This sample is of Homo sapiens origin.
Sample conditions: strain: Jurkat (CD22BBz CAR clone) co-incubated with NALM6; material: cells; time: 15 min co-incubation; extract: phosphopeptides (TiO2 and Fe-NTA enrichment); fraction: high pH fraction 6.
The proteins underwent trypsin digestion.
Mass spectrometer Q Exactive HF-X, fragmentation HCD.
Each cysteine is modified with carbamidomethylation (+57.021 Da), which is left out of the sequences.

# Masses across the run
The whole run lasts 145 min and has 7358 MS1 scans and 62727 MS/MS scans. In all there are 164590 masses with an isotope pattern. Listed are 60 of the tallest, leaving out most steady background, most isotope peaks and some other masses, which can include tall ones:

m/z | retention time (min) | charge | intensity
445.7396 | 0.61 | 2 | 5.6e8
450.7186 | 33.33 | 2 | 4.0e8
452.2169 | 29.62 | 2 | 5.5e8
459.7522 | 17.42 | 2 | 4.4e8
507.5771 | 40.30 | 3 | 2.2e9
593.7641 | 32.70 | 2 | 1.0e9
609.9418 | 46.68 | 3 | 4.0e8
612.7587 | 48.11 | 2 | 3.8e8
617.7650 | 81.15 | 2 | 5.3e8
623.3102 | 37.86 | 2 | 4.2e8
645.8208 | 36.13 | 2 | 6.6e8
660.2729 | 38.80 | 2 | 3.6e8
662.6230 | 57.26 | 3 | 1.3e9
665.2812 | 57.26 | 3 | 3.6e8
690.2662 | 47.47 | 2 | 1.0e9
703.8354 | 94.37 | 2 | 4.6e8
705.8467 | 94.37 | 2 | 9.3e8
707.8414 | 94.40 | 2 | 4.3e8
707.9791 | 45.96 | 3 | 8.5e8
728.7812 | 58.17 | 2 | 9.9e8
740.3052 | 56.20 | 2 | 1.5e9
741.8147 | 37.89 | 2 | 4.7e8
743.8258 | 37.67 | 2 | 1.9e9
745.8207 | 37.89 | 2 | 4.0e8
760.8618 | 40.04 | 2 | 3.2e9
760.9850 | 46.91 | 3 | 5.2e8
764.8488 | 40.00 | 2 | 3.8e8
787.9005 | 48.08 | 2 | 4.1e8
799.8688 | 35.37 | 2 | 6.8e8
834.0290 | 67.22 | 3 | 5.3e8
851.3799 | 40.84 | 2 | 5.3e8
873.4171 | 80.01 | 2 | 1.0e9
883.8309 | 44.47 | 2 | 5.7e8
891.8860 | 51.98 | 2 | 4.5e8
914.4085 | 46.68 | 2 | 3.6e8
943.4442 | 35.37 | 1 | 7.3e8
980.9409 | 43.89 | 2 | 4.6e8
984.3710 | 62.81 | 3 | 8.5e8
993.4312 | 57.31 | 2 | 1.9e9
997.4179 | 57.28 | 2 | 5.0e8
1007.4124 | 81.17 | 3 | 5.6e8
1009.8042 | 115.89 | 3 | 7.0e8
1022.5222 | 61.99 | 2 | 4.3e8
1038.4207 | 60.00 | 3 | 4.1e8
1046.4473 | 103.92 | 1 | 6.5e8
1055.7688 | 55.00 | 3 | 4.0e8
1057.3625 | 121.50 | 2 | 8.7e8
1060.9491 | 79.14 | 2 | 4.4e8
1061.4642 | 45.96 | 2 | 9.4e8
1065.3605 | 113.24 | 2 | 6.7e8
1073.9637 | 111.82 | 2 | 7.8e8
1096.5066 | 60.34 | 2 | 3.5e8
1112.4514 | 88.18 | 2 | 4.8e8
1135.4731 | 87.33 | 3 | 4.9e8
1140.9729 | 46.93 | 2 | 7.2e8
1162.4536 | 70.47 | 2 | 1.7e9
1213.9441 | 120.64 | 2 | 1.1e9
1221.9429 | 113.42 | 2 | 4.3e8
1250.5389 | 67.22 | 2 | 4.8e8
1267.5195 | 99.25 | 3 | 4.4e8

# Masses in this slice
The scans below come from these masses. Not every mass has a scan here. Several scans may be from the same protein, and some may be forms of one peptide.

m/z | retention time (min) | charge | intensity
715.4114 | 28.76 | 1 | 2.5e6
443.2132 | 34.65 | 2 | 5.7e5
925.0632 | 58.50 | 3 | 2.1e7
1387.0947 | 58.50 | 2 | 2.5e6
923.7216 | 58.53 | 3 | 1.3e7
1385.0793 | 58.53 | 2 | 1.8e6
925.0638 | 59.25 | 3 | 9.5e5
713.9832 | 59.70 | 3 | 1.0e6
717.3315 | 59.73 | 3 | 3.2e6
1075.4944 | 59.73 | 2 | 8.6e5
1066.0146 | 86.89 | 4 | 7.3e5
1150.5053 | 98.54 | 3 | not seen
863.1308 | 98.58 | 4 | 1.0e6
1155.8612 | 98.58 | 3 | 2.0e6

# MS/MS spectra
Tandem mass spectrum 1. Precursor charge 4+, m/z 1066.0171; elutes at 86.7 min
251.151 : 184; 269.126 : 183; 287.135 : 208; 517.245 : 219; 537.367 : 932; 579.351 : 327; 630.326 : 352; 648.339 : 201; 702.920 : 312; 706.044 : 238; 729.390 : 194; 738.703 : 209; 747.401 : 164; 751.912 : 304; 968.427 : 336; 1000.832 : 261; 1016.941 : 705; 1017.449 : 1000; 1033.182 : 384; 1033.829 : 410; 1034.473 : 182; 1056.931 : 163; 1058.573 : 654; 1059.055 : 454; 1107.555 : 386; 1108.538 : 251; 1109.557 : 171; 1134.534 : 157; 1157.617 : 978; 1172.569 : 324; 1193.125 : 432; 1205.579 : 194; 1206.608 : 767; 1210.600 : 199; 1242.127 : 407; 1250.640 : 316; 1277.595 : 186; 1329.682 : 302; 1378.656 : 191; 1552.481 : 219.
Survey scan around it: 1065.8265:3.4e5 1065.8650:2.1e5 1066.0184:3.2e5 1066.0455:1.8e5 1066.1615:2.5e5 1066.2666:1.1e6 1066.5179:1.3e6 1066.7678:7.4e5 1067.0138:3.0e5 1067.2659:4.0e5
Possible sequences:
* ASQFTIVLEDEGSQGTDAPTPGNAENEPPEK(+4.03)ETLS(+79.97)PPR(+6.02)R(+6.02)	80%
* ASQFTIVLEDEGSQGTDAPTPGNAENEPPEK(+4.03)ET(+79.97)LSPPR(+6.02)R(+6.02)	10%
The doubt is over which residue is modified.
From: TCF3 fusion partner (TFPT, P0C1Z6)
Matched peaks under the best match: 269.126 -> b(3)-H2O; 287.135 -> b(3); 517.245 -> b(5)-H2O; 537.367 -> y(4); 630.326 -> b(6)-H2O; 648.339 -> b(6); 702.920 -> y(12)-H3PO4^2; 729.390 -> b(7)-H2O; 738.703 -> y(19)^3; 747.401 -> b(7); 751.912 -> y(12)^2; 1058.573 -> y(19)-H3PO4^2; 1107.555 -> y(19)^2; 1134.534 -> y(31)^3; 1157.617 -> y(21)-H3PO4^2; 1193.125 -> y(22)-H3PO4^2; 1206.608 -> y(21)^2; 1242.127 -> y(22)^2; 1250.640 -> y(23)-H3PO4^2; 1329.682 -> y(25)-H3PO4^2; 1378.656 -> y(25)^2

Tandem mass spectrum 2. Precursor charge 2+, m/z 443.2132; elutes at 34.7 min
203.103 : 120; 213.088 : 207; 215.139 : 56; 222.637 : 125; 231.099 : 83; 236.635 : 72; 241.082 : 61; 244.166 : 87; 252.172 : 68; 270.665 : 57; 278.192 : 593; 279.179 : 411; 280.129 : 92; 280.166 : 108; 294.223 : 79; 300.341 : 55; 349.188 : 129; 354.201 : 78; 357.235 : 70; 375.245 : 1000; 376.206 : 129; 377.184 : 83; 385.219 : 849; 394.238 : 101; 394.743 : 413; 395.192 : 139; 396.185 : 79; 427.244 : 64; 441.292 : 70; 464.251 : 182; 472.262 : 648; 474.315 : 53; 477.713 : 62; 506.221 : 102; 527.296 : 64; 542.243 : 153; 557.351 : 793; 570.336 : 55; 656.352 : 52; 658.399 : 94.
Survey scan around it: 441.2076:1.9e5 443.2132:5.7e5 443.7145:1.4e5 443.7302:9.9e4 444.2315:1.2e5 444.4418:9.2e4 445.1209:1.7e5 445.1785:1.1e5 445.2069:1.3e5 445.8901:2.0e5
Possible sequences:
* ETLS(+79.97)PPR(+6.02)	99%
From: TCF3 fusion partner (TFPT, P0C1Z6)
Matched peaks: 203.103 -> a(2); 213.088 -> b(2)-H2O; 215.139 -> int TL; 222.637 -> y(4)-H3PO4^2; 231.099 -> b(2); 278.192 -> y(2); 279.179 -> y(5)-H3PO4^2; 357.235 -> y(3)-H2O; 375.245 -> y(3); 542.243 -> y(4); 557.351 -> y(5)-H3PO4; 658.399 -> y(6)-H3PO4

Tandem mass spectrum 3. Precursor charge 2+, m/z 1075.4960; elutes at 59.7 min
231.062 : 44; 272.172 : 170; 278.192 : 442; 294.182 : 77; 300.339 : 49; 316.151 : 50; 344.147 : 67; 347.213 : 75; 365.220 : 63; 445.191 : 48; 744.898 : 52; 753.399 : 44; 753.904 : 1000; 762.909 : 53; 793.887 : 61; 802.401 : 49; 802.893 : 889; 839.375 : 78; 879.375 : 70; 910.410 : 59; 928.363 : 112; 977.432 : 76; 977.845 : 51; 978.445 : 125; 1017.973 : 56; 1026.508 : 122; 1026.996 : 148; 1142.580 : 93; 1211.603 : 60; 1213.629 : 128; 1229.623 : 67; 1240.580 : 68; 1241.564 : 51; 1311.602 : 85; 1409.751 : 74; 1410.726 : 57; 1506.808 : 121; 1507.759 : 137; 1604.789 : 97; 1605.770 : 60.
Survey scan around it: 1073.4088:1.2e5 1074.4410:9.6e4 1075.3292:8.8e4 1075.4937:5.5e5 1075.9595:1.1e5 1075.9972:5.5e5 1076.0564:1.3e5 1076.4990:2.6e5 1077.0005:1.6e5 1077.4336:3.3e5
Possible sequences:
* DDLSDPPVASSCISEK(+4.03)S(+79.97)PR(+6.02)	98%
From: Spindle and kinetochore-associated protein 3 (SKA3, Q8IX90)
Matched peaks: 231.062 -> b(2); 278.192 -> y(2); 294.182 -> int PPV; 316.151 -> a(3); 344.147 -> b(3); 347.213 -> y(3)-H3PO4; 365.220 -> int PPVA; 445.191 -> y(3); 753.904 -> y(14)-H3PO4^2; 793.887 -> y(14)-H2O^2; 802.893 -> y(14)^2; 839.375 -> b(8); 910.410 -> b(9); 1017.973 -> y(18)^2; 1026.508 -> parent-H3PO4^2; 1142.580 -> y(10)-H3PO4; 1213.629 -> y(11)-H3PO4; 1240.580 -> y(10); 1311.602 -> y(11); 1409.751 -> y(13)-H3PO4; 1506.808 -> y(14)-H3PO4; 1604.789 -> y(14)

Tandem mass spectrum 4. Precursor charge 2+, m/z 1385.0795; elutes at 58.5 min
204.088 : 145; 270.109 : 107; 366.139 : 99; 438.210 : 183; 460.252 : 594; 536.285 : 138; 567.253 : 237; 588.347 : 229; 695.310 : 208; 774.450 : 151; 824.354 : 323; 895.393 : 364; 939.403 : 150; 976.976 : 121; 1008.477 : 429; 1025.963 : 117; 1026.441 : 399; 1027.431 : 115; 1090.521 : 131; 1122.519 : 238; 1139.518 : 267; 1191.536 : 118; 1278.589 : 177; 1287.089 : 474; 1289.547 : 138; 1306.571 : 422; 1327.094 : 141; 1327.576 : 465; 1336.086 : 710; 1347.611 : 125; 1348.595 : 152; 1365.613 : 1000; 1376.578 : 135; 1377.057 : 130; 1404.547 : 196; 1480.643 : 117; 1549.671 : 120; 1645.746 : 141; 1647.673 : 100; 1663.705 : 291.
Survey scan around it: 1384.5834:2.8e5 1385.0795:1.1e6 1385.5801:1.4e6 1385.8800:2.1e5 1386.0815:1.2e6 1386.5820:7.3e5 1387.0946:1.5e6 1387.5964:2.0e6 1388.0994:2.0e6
Possible sequences:
* NSVHEQEAINS(+79.97)DPELSNCENFQK	99%
From: Spindle and kinetochore-associated protein 3 (SKA3, Q8IX90)
Matched peaks: 438.210 -> b(4); 536.285 -> y(4); 567.253 -> b(5); 695.310 -> b(6); 824.354 -> b(7); 895.393 -> b(8); 939.403 -> y(7); 1008.477 -> b(9); 1026.441 -> y(8); 1122.519 -> b(10); 1139.518 -> y(9); 1191.536 -> b(11)-H3PO4; 1306.571 -> b(12)-H3PO4; 1336.086 -> parent-H3PO4^2; 1347.611 -> y(11)-H2O; 1348.595 -> y(11)-NH3; 1365.613 -> y(11); 1376.578 -> parent-NH3^2; 1404.547 -> b(12); 1480.643 -> y(12); 1549.671 -> y(13)-H3PO4; 1645.746 -> b(15)-H3PO4; 1663.705 -> y(14)-H3PO4

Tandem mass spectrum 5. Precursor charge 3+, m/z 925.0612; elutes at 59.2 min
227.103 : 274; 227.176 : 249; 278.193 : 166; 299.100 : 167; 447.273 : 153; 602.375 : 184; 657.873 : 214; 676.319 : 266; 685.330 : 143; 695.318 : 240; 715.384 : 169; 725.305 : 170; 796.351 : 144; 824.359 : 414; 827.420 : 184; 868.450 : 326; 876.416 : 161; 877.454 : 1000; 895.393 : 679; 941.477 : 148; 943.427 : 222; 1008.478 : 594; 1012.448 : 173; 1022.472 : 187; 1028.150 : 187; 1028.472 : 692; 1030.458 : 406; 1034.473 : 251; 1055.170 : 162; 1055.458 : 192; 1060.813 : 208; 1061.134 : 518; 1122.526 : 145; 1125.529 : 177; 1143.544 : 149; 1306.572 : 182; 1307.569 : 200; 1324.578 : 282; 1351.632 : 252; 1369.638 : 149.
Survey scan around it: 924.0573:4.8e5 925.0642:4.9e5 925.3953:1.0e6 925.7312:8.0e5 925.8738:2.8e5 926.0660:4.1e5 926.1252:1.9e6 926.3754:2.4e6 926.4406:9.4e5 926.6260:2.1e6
Compared with scan 4, the neutral mass is about 4.02 Da heavier. Shared peaks include that scan's b(6), b(7), b(8), b(9) and b(10). Moved by the same mass: scan 4's y(7) to 943.427, y(8) to 1030.458, y(9) to 1143.544, y(11) to 1369.638.
Possible sequences:
* NSVHEQEAINS(+79.97)DPELSNCENFQK(+4.03)	55%
* NSVHEQEAINSDPELS(+79.97)NCENFQK(+4.03)	35%
The doubt is over which residue is modified.
From: Spindle and kinetochore-associated protein 3 (SKA3, Q8IX90)
Matched peaks under the best match: 676.319 -> y(11)-H2O^2; 685.330 -> y(11)^2; 695.318 -> b(6); 824.359 -> b(7); 895.393 -> b(8); 943.427 -> y(7); 1008.478 -> b(9); 1012.448 -> y(8)-H2O; 1030.458 -> y(8); 1122.526 -> b(10); 1125.529 -> y(9)-H2O; 1143.544 -> y(9); 1306.572 -> b(12)-H3PO4; 1307.569 -> b(12)-H3PO4 isotope; 1351.632 -> y(11)-H2O; 1369.638 -> y(11)

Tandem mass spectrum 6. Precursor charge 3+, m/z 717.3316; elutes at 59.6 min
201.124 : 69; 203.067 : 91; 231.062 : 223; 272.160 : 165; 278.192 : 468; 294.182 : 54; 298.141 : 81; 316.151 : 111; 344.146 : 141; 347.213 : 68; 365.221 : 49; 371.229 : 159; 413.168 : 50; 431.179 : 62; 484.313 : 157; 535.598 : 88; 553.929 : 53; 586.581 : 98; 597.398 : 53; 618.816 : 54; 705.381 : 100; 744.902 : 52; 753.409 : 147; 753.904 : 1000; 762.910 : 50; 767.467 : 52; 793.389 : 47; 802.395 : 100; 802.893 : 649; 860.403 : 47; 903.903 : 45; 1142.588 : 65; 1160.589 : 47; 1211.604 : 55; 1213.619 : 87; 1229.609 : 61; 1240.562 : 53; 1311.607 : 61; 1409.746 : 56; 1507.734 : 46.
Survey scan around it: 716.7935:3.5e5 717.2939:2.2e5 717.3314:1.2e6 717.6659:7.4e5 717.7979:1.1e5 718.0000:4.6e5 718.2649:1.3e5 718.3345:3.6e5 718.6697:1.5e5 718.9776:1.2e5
Same neutral mass as scan 3, in a different charge state and at about the same time. Recurring here: that scan's b(2), b(3), y(2), y(10), y(11) and y(14)^2.
Possible sequences:
* DDLSDPPVASSCISEK(+4.03)S(+79.97)PR(+6.02)	85%
* DDLSDPPVASSCIS(+79.97)EK(+4.03)SPR(+6.02)	15%
The doubt is over which residue is modified.
From: Spindle and kinetochore-associated protein 3 (SKA3, Q8IX90)
Matched peaks under the best match: 201.124 -> int LS; 203.067 -> a(2); 231.062 -> b(2); 278.192 -> y(2); 294.182 -> int PPV; 316.151 -> a(3); 344.146 -> b(3); 347.213 -> y(3)-H3PO4; 365.221 -> int PPVA; 413.168 -> b(4)-H2O; 431.179 -> b(4); 705.381 -> y(13)-H3PO4^2; 753.904 -> y(14)-H3PO4^2; 793.389 -> y(6); 802.893 -> y(14)^2; 860.403 -> y(15)^2; 1142.588 -> y(10)-H3PO4; 1213.619 -> y(11)-H3PO4; 1240.562 -> y(10); 1311.607 -> y(11); 1409.746 -> y(13)-H3PO4; 1507.734 -> y(13)

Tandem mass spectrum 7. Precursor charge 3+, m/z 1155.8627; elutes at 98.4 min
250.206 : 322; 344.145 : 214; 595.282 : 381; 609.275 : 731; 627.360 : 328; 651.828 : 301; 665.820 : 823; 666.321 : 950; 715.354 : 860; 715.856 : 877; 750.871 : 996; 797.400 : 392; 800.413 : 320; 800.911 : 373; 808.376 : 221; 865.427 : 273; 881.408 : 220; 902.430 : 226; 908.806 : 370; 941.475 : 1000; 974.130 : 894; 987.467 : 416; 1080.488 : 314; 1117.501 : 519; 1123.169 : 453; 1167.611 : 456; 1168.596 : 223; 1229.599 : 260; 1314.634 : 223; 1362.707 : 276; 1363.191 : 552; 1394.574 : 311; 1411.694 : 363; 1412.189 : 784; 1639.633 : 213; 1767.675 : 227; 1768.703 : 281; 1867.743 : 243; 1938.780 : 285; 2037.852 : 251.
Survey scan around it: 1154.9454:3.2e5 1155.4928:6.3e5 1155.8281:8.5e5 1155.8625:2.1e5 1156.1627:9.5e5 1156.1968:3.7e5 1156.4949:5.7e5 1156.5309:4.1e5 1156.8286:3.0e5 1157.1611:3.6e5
Possible sequences:
* DDLSDPPVASSCISEK(+4.03)S(+79.97)PR(+6.02)S(+79.97)PQLSDFGLER(+6.02)	60%
* DDLSDPPVASSCIS(+79.97)EK(+4.03)SPR(+6.02)S(+79.97)PQLSDFGLER(+6.02)	10%
* DDLSDPPVAS(+79.97)SCISEK(+4.03)SPR(+6.02)S(+79.97)PQLSDFGLER(+6.02)	5%
* DDLSDPPVASS(+79.97)CISEK(+4.03)SPR(+6.02)S(+79.97)PQLSDFGLER(+6.02)	5%
The doubt is over which residue is modified.
From: Spindle and kinetochore-associated protein 3 (SKA3, Q8IX90)
Matched peaks under the best match: 344.145 -> b(3); 627.360 -> y(5); 797.400 -> y(13)^2; 1167.611 -> y(10); 1229.599 -> y(21)-H3PO4^2; 1314.634 -> y(23)-H3PO4^2; 1363.191 -> y(24)-H3PO4^2; 1411.694 -> y(25)-H3PO4^2; 1412.189 -> y(25)-H3PO4^2 isotope

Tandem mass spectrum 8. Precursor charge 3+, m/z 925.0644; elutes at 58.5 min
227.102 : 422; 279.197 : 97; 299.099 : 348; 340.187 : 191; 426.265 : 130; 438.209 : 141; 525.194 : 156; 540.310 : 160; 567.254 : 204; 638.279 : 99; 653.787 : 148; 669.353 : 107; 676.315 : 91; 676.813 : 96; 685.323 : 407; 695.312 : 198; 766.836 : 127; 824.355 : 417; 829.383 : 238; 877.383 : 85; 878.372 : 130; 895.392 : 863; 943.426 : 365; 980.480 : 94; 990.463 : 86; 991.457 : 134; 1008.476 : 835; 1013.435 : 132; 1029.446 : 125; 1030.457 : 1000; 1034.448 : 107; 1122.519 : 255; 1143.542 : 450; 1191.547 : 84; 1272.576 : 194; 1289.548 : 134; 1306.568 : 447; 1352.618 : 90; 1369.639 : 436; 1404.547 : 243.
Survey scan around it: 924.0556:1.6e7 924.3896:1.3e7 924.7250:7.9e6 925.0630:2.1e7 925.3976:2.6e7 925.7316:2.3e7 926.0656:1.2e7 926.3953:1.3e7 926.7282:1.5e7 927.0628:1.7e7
Relative to scan 4, this peptide measures about 4.03 Da heavier. Shared peaks include scan 4's b(4), b(5), b(6), b(7), b(8), b(9), b(10) and b(12). Shifted by that mass: scan 4's y(4) to 540.310, y(7) to 943.426, y(8) to 1030.457, y(9) to 1143.542, y(11) to 1369.639.
Possible sequences:
* NSVHEQEAINS(+79.97)DPELSNCENFQK(+4.03)	99%
From: Spindle and kinetochore-associated protein 3 (SKA3, Q8IX90)
Matched peaks: 227.102 -> int PE; 279.197 -> y(2); 340.187 -> int PEL; 426.265 -> y(3); 438.209 -> b(4); 540.310 -> y(4); 567.254 -> b(5); 653.787 -> b(12)-H3PO4^2; 669.353 -> y(5); 676.315 -> y(11)-H2O^2; 676.813 -> y(11)-NH3^2; 685.323 -> y(11)^2; 695.312 -> b(6); 766.836 -> b(14)-H3PO4^2; 824.355 -> b(7); 829.383 -> y(6); 877.383 -> b(8)-H2O; 878.372 -> b(8)-NH3; 895.392 -> b(8); 943.426 -> y(7); 980.480 -> a(9); 990.463 -> b(9)-H2O; 991.457 -> b(9)-NH3; 1008.476 -> b(9); 1013.435 -> y(8)-NH3; 1030.457 -> y(8); 1122.519 -> b(10); 1143.542 -> y(9); 1191.547 -> b(11)-H3PO4; 1272.576 -> y(10); 1306.568 -> b(12)-H3PO4; 1352.618 -> y(11)-NH3; 1369.639 -> y(11); 1404.547 -> b(12)

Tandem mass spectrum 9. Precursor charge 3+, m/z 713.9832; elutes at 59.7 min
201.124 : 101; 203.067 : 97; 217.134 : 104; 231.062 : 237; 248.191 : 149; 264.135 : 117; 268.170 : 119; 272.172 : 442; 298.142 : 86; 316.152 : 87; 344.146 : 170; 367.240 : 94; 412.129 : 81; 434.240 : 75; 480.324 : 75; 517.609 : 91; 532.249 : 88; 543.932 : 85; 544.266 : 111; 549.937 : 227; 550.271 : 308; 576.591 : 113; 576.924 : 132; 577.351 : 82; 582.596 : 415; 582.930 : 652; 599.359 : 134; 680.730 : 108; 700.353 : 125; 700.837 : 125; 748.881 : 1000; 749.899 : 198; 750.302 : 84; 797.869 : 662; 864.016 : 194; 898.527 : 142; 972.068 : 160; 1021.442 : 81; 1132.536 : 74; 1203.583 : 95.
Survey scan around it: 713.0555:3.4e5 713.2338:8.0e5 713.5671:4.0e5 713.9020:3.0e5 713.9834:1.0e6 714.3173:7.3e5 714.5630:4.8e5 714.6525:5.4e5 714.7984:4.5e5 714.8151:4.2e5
Against scan 6, this peptide measures about 10.05 Da lighter. Recurring here: that scan's b(2) and b(3). Shifted by that mass, divided by the ion's charge: scan 6's y(14)^2 to 797.869.
Possible sequences:
* DDLSDPPVASSCISEKS(+79.97)PR	70%
* DDLSDPPVASSCIS(+79.97)EKSPR	15%
The doubt is over which residue is modified.
From: Spindle and kinetochore-associated protein 3 (SKA3, Q8IX90)
Matched peaks under the best match: 203.067 -> a(2); 231.062 -> b(2); 272.172 -> y(2); 316.152 -> a(3); 344.146 -> b(3); 700.353 -> y(13)-H3PO4^2; 748.881 -> y(14)-H3PO4^2; 797.869 -> y(14)^2; 1132.536 -> y(10)-H3PO4; 1203.583 -> y(11)-H3PO4

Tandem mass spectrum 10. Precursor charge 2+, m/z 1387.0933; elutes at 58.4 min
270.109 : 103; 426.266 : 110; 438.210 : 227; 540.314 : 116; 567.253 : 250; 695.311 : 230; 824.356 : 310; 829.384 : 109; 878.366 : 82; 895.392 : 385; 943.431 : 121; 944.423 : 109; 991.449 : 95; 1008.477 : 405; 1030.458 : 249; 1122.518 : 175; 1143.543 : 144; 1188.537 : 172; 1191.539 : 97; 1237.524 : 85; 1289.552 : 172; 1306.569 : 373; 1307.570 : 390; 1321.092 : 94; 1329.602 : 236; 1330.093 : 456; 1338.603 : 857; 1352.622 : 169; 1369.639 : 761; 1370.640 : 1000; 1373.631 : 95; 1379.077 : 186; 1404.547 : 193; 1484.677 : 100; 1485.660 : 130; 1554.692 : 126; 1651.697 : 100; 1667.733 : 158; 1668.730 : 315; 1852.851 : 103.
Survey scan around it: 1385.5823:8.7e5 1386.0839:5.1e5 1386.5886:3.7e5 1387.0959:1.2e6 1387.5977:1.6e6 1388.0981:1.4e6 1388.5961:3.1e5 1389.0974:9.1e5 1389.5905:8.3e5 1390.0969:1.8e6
Same neutral mass as scan 8, at another charge and at about the same time. Recurring here: scan 8's b(12), y(3), y(4), y(6), y(7), y(8), y(9) and y(11).
Possible sequences:
* NSVHEQEAINS(+79.97)DPELSNCENFQK(+4.03)	99%
From: Spindle and kinetochore-associated protein 3 (SKA3, Q8IX90)
Matched peaks: 426.266 -> y(3); 438.210 -> b(4); 540.314 -> y(4); 567.253 -> b(5); 695.311 -> b(6); 824.356 -> b(7); 829.384 -> y(6); 878.366 -> b(8)-NH3; 895.392 -> b(8); 943.431 -> y(7); 991.449 -> b(9)-NH3; 1008.477 -> b(9); 1030.458 -> y(8); 1122.518 -> b(10); 1143.543 -> y(9); 1191.539 -> b(11)-H3PO4; 1306.569 -> b(12)-H3PO4; 1307.570 -> b(12)-H3PO4 isotope; 1352.622 -> y(11)-NH3; 1369.639 -> y(11); 1370.640 -> y(11) isotope; 1404.547 -> b(12); 1484.677 -> y(12); 1667.733 -> y(14)-H3PO4; 1668.730 -> y(14)-H3PO4 isotope

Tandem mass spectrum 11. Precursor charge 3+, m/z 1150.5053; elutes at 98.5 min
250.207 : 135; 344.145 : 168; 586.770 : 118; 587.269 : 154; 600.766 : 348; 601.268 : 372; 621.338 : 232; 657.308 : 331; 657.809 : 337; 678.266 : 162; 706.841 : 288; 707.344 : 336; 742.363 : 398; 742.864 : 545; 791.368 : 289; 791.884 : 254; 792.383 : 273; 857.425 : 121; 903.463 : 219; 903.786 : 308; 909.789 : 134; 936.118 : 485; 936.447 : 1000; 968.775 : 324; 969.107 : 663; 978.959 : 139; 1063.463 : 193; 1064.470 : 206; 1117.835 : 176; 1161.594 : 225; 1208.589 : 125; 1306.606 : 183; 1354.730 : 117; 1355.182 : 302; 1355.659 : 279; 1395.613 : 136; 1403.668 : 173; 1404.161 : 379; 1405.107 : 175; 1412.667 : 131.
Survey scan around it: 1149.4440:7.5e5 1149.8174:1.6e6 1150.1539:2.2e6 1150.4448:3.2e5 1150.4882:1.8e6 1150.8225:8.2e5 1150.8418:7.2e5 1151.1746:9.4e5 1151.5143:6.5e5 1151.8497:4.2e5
Possible sequences:
* DDLSDPPVASSCISEKS(+79.97)PRS(+79.97)PQLSDFGLER	30%
* DDLSDPPVASSCIS(+79.97)EKSPRS(+79.97)PQLSDFGLER	5%
* DDLSDPPVAS(+79.97)SCISEKSPRS(+79.97)PQLSDFGLER	5%
The doubt is over which residue is modified.
From: Spindle and kinetochore-associated protein 3 (SKA3, Q8IX90), if the peptide is right
Matched peaks under the best match: 344.145 -> b(3); 621.338 -> y(5); 791.368 -> y(13)^2; 1117.835 -> parent-H3PO4^3; 1161.594 -> y(10); 1306.606 -> y(23)-H3PO4^2; 1395.613 -> y(24)-NH3^2; 1403.668 -> y(25)-H3PO4^2; 1404.161 -> y(25)-H3PO4^2 isotope

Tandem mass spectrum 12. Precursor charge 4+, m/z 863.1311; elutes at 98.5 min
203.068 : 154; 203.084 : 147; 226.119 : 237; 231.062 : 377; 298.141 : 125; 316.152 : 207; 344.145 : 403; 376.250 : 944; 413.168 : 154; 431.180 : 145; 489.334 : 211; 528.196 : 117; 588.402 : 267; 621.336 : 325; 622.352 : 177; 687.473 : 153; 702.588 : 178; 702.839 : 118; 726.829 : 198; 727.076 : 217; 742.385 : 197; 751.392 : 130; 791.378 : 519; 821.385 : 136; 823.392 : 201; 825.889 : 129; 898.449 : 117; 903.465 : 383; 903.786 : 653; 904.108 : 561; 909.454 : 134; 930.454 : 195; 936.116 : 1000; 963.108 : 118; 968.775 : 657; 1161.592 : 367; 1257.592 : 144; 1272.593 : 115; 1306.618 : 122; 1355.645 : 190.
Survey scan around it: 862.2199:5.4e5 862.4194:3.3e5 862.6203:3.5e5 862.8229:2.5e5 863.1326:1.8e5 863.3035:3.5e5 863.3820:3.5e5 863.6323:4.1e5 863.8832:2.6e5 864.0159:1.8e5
Relative to scan 6, the neutral mass is about 1299.52 Da heavier. The peaks in common include that scan's b(2), b(3) and b(4).
Possible sequences:
* DDLSDPPVASSCISEKS(+79.97)PRS(+79.97)PQLSDFGLER	85%
From: Spindle and kinetochore-associated protein 3 (SKA3, Q8IX90)
Matched peaks: 203.068 -> a(2); 231.062 -> b(2); 316.152 -> a(3); 344.145 -> b(3); 413.168 -> b(4)-H2O; 431.180 -> b(4); 528.196 -> b(5)-H2O; 621.336 -> y(5); 742.385 -> y(13)-H3PO4^2; 791.378 -> y(13)^2; 823.392 -> y(7); 825.889 -> y(14)-H3PO4^2; 968.775 -> y(25)^3; 1161.592 -> y(10); 1306.618 -> y(23)-H3PO4^2

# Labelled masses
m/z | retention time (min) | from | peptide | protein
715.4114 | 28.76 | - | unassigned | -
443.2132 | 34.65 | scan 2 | ETLS(+79.97)PPR(+6.02) | TFPT
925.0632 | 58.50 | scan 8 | NSVHEQEAINS(+79.97)DPELSNCENFQK(+4.03) | SKA3
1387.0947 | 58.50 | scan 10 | NSVHEQEAINS(+79.97)DPELSNCENFQK(+4.03) | SKA3
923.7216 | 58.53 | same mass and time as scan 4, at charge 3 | NSVHEQEAINS(+79.97)DPELSNCENFQK | SKA3
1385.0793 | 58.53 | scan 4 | NSVHEQEAINS(+79.97)DPELSNCENFQK | SKA3
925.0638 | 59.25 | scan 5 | NSVHEQEAINS(+79.97)DPELSNCENFQK(+4.03) (site uncertain) | SKA3
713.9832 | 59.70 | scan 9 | DDLSDPPVASSCISEKS(+79.97)PR (site uncertain) | SKA3
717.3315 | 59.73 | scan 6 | DDLSDPPVASSCISEK(+4.03)S(+79.97)PR(+6.02) (site uncertain) | SKA3
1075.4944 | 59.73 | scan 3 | DDLSDPPVASSCISEK(+4.03)S(+79.97)PR(+6.02) | SKA3
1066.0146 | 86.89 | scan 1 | ASQFTIVLEDEGSQGTDAPTPGNAENEPPEK(+4.03)ETLS(+79.97)PPR(+6.02)R(+6.02) (site uncertain) | TFPT
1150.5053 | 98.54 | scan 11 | DDLSDPPVASSCISEKS(+79.97)PRS(+79.97)PQLSDFGLER (only a guess) | SKA3, if the peptide is right
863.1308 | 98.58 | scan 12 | DDLSDPPVASSCISEKS(+79.97)PRS(+79.97)PQLSDFGLER | SKA3
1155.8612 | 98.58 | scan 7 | DDLSDPPVASSCISEK(+4.03)S(+79.97)PR(+6.02)S(+79.97)PQLSDFGLER(+6.02) (site uncertain) | SKA3

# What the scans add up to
- Scans 1 and 2: 2 peptides of TCF3 fusion partner (TFPT, P0C1Z6). These scans cover residues 133-171 of its 253 residues.
- Scans 3, 4, 5, 6, 7, 8, 9, 10 and 12: 3 peptides of Spindle and kinetochore-associated protein 3 (SKA3, Q8IX90). These scans cover residues 109-131 and 136-165 of its 412 residues. Scan 11 may belong here too.